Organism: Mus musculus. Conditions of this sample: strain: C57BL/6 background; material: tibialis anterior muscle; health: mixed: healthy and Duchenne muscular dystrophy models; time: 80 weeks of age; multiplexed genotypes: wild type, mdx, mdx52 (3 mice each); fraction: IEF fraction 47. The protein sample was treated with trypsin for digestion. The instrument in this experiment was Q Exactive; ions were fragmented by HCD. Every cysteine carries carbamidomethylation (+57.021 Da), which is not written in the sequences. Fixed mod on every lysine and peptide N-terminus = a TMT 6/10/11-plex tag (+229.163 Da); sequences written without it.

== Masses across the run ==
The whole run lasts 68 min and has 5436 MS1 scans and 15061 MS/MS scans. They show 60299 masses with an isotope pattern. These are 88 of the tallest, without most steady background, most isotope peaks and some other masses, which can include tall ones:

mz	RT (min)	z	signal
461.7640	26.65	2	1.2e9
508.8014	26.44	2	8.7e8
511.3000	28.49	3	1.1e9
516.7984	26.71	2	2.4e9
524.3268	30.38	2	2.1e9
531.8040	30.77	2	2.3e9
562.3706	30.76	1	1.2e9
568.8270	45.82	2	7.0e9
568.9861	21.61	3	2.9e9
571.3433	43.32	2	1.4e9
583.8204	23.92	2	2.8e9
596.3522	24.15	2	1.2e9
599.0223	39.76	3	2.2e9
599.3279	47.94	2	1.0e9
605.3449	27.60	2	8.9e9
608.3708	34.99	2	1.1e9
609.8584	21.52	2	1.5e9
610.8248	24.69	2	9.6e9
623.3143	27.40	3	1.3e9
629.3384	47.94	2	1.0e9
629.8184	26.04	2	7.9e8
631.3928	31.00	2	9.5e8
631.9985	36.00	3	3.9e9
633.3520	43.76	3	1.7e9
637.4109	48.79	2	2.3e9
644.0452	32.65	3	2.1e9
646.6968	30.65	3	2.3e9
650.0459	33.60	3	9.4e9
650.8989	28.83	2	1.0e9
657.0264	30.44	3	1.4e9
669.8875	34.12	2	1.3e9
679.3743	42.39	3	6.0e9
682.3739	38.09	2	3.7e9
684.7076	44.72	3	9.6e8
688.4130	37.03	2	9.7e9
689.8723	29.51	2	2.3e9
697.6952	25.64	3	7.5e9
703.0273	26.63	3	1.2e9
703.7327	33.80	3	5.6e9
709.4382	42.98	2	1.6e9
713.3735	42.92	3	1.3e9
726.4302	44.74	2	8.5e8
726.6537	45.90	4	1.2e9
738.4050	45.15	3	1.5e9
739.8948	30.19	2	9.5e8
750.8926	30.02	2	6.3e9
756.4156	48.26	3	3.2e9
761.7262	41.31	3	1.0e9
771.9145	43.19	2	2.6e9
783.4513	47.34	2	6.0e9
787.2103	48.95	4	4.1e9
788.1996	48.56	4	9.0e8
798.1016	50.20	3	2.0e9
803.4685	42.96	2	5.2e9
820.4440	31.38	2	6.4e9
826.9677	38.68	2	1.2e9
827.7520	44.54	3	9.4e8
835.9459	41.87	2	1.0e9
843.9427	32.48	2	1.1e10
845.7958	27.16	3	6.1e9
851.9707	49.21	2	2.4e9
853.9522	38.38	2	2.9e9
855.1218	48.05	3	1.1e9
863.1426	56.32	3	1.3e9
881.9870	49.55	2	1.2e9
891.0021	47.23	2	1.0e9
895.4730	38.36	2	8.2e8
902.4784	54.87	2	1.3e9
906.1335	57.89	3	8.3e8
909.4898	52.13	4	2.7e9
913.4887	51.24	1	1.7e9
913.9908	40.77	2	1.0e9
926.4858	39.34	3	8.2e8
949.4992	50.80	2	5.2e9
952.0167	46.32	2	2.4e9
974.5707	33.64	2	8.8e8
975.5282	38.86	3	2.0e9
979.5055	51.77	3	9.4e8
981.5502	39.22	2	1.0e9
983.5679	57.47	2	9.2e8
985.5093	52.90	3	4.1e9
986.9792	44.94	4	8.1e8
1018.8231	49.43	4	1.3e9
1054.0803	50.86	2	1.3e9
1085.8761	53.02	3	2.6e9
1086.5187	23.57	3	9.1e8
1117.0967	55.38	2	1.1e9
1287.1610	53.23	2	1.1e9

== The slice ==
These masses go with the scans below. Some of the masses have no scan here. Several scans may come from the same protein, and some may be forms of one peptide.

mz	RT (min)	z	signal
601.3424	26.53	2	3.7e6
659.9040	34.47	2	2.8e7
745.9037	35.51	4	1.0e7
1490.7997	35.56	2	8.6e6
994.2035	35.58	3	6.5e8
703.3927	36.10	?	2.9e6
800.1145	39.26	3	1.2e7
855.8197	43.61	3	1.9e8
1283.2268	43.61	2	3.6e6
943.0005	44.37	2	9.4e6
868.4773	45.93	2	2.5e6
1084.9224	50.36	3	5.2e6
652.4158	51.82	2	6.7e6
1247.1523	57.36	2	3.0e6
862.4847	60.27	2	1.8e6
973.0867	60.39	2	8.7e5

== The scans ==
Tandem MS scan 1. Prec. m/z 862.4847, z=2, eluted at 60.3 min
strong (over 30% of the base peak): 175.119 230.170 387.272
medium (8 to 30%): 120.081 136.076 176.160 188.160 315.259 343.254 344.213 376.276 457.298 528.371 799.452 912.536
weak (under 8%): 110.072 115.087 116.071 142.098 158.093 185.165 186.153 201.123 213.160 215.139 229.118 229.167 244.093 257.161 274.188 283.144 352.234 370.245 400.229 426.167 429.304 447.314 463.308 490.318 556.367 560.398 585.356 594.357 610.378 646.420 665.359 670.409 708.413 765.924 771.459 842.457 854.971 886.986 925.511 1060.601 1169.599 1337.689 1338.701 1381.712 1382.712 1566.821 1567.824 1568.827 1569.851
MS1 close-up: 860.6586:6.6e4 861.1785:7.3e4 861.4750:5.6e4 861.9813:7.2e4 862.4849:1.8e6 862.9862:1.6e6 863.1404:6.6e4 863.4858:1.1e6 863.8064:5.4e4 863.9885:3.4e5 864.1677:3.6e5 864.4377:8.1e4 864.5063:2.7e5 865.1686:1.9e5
Peak identities:
y1: 175.119
y2: 274.188
y3: 387.272
y5: 665.359
y7: 925.511
y11: 1381.712
b1: 343.254
b2: 457.298
b3: 556.367
b4: 670.409
b5: 799.452
b6: 912.536
b9: 1337.689
y1-NH3: 158.093
y2-NH3: 257.161
y3-NH3: 370.245
a1: 315.259
a2: 429.304
a3: 528.371
a5: 771.459
int(LV-CO): 185.165
int(DL-CO): 201.123
int(LV): 213.160
int(DL): 229.118
int(NE): 244.093
int(FYD): 426.167
imm(F): 120.081
imm(Y): 136.076
tag ion: 230.170
y11 iso1: 1382.712
Best hit: INVNEIFYDLVR, probability 0.99

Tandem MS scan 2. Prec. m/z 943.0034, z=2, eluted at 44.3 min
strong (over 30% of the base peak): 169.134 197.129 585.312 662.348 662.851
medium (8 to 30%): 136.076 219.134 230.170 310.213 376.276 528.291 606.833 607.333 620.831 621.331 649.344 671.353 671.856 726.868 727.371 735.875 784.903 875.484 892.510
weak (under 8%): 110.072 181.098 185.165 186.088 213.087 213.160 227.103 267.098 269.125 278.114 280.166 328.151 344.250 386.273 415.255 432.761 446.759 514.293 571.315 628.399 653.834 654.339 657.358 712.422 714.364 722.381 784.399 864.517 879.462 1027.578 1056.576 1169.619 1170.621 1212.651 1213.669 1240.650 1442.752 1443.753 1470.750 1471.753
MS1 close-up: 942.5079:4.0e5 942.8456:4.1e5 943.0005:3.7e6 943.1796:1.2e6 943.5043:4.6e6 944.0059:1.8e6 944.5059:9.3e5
Peak identities:
y2: 219.134
y4: 415.255
b1: 386.273
b3: 628.399
b5: 892.510
b7: 1169.619
b7^2: 585.312
b8: 1240.650
b8^2: 620.831
b9^2: 671.353
b10: 1470.750
b10^2: 735.875
b11^2: 784.399
b4-NH3: 712.422
b5-NH3: 875.484
b9-H2O^2: 662.348
b10-H2O^2: 726.868
a5: 864.517
a8: 1212.651
a10: 1442.752
int(PVI): 310.213
int(TEP): 328.151
imm(Y): 136.076
tag ion: 230.170
b8^2 iso1: 621.331
b9-H2O^2 iso1: 662.851
b9^2 iso1: 671.856
b10-H2O^2 iso1: 727.371
b11^2 iso1: 784.903
b7 iso1: 1170.621
a10 iso1: 1443.753
b10 iso1: 1471.753
Best hit: RLETYYNATEPVIS, probability 0.99

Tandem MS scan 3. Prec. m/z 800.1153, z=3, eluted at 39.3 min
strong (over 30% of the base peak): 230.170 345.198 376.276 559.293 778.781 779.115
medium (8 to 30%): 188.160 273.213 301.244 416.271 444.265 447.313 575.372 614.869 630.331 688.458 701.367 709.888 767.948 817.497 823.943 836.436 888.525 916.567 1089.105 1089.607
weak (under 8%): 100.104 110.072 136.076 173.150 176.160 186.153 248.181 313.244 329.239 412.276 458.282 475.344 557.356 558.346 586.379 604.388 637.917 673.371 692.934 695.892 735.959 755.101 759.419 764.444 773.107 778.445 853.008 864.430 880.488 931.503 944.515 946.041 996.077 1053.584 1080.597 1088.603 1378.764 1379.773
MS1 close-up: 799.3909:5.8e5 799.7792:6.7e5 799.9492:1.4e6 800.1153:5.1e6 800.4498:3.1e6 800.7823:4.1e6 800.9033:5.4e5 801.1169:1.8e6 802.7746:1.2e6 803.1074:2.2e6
Peak identities:
y1: 376.276
y2: 447.313
y3: 575.372
y4: 688.458
y5: 817.497
y6: 916.567
y9^2: 767.948
b1: 345.198
b2: 444.265
b3: 559.293
b4: 630.331
b5: 701.367
b6: 864.430
y3-NH3: 558.346
y9-CH4SO^2: 735.959
a2: 416.271
a5: 673.371
a6: 836.436
precursor-CH4SO^3: 778.781
int(KVE): 586.379
imm(Y): 136.076
tag ion: 230.170
precursor-CH4SO^3 iso1: 779.115
Best hit: DVDAAYM[Oxidation]NKVELQAK, probability 0.99

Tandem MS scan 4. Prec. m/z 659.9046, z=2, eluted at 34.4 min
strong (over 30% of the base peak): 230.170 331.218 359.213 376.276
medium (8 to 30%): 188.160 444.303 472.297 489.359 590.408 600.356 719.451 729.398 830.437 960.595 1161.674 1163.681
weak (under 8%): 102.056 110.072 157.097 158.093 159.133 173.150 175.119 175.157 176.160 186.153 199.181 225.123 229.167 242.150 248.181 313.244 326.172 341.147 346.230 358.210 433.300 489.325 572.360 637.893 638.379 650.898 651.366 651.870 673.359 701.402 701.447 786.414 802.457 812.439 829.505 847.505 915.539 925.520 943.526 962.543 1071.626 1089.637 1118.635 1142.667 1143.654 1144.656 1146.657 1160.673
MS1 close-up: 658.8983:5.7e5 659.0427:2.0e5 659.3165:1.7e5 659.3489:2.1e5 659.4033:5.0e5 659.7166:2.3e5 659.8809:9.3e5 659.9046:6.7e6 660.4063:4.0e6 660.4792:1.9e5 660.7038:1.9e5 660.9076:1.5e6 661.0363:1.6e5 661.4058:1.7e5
Peak identities:
y1: 376.276
y2: 489.359
y3: 590.408
y4: 719.451
y5: 847.505
y6: 960.595
b1: 359.213
b2: 472.297
b3: 600.356
b4: 729.398
b6: 943.526
y4-H2O: 701.447
y5-H2O: 829.505
b5-H2O: 812.439
b6-H2O: 925.520
a1: 331.218
a2: 444.303
a3: 572.360
a4: 701.402
a6: 915.539
precursor-H2O^2: 650.898
int(LQ): 242.150
imm(E): 102.056
tag ion: 230.170
Best hit: ELQETIK, probability 0.85; ELQETLK, probability 0.15
The I/L forms fit the peaks equally well.

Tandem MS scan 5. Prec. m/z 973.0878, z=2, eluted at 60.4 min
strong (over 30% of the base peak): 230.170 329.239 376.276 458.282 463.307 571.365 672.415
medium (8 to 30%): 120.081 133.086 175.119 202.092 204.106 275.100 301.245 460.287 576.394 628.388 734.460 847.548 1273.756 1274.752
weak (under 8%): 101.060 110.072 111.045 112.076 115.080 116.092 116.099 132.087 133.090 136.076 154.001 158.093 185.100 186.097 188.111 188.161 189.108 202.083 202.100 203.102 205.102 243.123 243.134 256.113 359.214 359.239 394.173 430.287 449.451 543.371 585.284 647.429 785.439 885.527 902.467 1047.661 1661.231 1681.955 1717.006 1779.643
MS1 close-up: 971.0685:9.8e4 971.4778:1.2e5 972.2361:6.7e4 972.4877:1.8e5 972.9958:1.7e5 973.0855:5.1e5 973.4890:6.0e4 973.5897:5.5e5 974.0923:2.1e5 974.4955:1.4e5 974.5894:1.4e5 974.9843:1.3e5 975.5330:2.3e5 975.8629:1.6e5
Peak identities:
y1: 376.276
y2: 463.307
y3: 576.394
y4: 647.429
y5: 734.460
y6: 847.548
y8: 1047.661
y10: 1273.756
b1: 329.239
b2: 458.282
b3: 571.365
b4: 672.415
a1: 301.245
a2: 430.287
a3: 543.371
int(EI): 243.134
tag ion: 230.170
Best hit: VEITPESILSALSK, probability 0.99

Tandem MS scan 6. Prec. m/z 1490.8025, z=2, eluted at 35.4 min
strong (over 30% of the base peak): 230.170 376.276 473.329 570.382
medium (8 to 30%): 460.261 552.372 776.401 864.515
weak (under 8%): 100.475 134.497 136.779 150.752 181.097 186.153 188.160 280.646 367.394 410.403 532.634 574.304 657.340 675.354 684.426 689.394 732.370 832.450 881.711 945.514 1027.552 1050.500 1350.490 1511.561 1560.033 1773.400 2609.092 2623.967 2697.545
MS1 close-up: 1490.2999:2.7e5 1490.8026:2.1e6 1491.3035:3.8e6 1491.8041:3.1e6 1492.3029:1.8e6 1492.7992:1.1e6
Peak identities:
y1: 376.276
y2: 473.329
y3: 570.382
y4: 684.426
b2: 460.261
b4: 574.304
b5: 675.354
b6: 776.401
b14^2: 945.514
y3-H2O: 552.372
y6-CH4SO: 864.515
b5-H2O: 657.340
tag ion: 230.170
Best hit: TEGGTTVTVKDDQVYPM[Oxidation]NPPK, probability 0.90

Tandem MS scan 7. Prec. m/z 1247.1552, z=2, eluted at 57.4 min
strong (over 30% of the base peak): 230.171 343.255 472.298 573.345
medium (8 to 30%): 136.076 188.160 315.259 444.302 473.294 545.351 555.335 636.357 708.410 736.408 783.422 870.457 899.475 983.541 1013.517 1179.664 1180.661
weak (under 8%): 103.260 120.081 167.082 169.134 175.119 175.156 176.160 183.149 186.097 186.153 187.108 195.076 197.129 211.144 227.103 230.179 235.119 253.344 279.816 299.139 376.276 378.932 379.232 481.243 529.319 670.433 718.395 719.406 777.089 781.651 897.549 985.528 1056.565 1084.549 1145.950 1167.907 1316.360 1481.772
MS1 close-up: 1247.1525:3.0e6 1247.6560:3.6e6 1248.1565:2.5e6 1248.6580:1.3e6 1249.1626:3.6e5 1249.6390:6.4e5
Peak identities:
y1: 376.276
y2: 473.294
y3: 636.357
y4: 783.422
y5: 870.457
y6: 983.541
y8: 1179.664
b1: 343.255
b2: 472.298
b3: 573.345
b4: 736.408
b5: 899.475
b6: 1013.517
b7: 1084.549
b3-H2O: 555.335
b4-H2O: 718.395
a1: 315.259
a2: 444.302
a3: 545.351
a4: 708.410
int(PV-CO): 169.134
int(PV): 197.129
int(EP): 227.103
imm(F): 120.081
imm(Y): 136.076
tag ion: 230.171
y8 iso1: 1180.661
Best hit: LETYYNATEPVISFYD[Dehydrated]K, probability 0.90

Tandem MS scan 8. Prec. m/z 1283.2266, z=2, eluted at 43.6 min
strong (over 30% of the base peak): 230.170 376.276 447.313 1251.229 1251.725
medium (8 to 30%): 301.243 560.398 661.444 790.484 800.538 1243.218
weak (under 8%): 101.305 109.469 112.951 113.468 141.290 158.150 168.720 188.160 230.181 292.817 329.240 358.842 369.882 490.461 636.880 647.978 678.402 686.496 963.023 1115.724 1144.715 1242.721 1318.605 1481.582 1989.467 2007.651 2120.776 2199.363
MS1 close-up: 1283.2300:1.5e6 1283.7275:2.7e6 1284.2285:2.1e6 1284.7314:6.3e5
Peak identities:
y1: 376.276
y2: 447.313
y3: 560.398
y4: 661.444
y5: 790.484
b1: 329.240
b2: 686.496
b3: 800.538
a1: 301.243
precursor-CH4SO^2: 1251.229
tag ion: 230.170
precursor-CH4SO^2 iso1: 1251.725
Best hit: VKNLTEEM[Oxidation]AGLDETIAK, probability 0.99

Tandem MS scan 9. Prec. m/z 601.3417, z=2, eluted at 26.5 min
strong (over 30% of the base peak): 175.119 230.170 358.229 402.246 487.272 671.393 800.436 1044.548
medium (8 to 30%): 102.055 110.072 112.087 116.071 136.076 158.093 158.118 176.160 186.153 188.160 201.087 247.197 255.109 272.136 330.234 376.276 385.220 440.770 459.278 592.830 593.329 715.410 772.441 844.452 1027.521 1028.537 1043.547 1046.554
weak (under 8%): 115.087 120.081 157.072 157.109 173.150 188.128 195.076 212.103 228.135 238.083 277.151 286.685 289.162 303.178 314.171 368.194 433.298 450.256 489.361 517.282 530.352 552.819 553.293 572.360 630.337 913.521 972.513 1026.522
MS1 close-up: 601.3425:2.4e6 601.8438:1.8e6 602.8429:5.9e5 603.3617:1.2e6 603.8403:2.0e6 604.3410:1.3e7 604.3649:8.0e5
Peak identities:
y1: 175.119
y2: 289.162
y3: 402.246
y6: 715.410
y7: 844.452
b1: 358.229
b2: 487.272
b4: 671.393
b5: 800.436
b6: 913.521
y1-H2O: 157.109
y1-NH3: 158.093
y2-NH3: 272.136
y3-NH3: 385.220
a1: 330.234
a2: 459.278
a3: 572.360
a5: 772.441
precursor-NH3^2: 592.830
int(AE): 201.087
int(IN): 228.135
int(EIA): 314.171
imm(E): 102.055
imm(R-NH3): 112.087
tag ion: 230.170
precursor-NH3^2 iso1: 593.329
Best hit: QEIAEINR, probability 0.98

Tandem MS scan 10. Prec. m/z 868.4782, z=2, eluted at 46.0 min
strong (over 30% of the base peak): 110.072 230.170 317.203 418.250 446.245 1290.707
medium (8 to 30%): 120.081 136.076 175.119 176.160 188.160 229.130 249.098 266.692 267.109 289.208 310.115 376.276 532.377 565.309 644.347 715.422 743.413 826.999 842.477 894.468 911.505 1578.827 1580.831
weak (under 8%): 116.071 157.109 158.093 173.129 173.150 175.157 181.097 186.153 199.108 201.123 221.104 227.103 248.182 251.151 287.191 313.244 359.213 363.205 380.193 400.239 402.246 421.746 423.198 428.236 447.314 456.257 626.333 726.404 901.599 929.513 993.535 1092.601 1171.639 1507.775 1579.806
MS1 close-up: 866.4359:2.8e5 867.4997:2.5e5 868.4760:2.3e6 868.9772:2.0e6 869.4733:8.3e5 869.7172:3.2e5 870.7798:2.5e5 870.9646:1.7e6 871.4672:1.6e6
Peak identities:
y1: 175.119
y4: 402.246
y5: 565.309
y8: 894.468
y9: 993.535
y10: 1092.601
y12: 1290.707
b1: 317.203
b2: 446.245
b4: 644.347
b5: 743.413
b6: 842.477
b7: 929.513
b9: 1171.639
y1-H2O: 157.109
y1-NH3: 158.093
y2-NH3: 229.130
b2-H2O: 428.236
b4-H2O: 626.333
b7-H2O: 911.505
a1: 289.208
a2: 418.250
a5: 715.422
int(TV-CO): 173.129
int(PT-H2O): 181.097
int(PT): 199.108
int(TV): 201.123
int(EP): 227.103
imm(Y): 136.076
tag ion: 230.170
Best hit: SEPTVVSLEYGVAR, probability 0.99

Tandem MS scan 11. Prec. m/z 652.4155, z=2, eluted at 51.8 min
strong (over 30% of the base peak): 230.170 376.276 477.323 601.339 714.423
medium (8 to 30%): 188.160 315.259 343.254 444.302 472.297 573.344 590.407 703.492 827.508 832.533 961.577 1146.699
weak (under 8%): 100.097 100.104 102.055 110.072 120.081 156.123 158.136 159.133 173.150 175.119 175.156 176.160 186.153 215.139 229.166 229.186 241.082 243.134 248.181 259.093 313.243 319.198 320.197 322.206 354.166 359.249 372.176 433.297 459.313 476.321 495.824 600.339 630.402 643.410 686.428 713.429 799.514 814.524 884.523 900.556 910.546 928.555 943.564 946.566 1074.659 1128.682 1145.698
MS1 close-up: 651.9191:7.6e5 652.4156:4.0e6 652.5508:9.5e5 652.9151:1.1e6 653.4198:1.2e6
Peak identities: nothing assigned
Best hit: no peptide assigned

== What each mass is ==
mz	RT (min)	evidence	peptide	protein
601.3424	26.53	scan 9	QEIAEINR	Krt6a (or a close relative), a contaminant
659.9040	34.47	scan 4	ELQETIK	Ndufa6 (or a close relative)
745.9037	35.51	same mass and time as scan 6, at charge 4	TEGGTTVTVKDDQVYPM[Oxidation]NPPK	Myh1
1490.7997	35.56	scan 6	TEGGTTVTVKDDQVYPM[Oxidation]NPPK	Myh1
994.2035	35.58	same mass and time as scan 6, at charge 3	TEGGTTVTVKDDQVYPM[Oxidation]NPPK	Myh1
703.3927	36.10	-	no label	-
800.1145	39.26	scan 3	DVDAAYM[Oxidation]NKVELQAK	Krt6a (or a close relative), a contaminant
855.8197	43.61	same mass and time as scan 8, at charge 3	VKNLTEEM[Oxidation]AGLDETIAK	Myh1 (or a close relative)
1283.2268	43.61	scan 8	VKNLTEEM[Oxidation]AGLDETIAK	Myh1 (or a close relative)
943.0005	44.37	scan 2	RLETYYNATEPVIS	Ak1
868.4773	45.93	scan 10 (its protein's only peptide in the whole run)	SEPTVVSLEYGVAR	Mtmr6 (rests on one peptide)
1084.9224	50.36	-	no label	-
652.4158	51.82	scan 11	no label	-
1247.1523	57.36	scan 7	LETYYNATEPVISFYD[Dehydrated]K	Ak1
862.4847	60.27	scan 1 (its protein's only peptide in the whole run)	INVNEIFYDLVR	Rap1a (or a close relative) (rests on one peptide)
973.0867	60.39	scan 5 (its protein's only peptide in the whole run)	VEITPESILSALSK	Rprd2 (rests on one peptide)

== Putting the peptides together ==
- Scans 2 and 7: 2 peptides of Adenylate kinase isoenzyme 1 (Ak1, Q9R0Y5). These scans cover residues 149-166 of its 194 residues.
- Scans 3 and 9: 2 peptides of Keratin, type II cytoskeletal 6A (Krt6a, P50446), a common contaminant. These scans cover residues 262-276 and 368-375 of its 553 residues. Each could also come from a close relative.
- Scans 6 and 8: 2 peptides of Myosin-1 (Myh1, Q5SX40). These scans cover residues 64-84 and 982-998 of its 1942 residues. 1 of the peptides could also come from a close relative.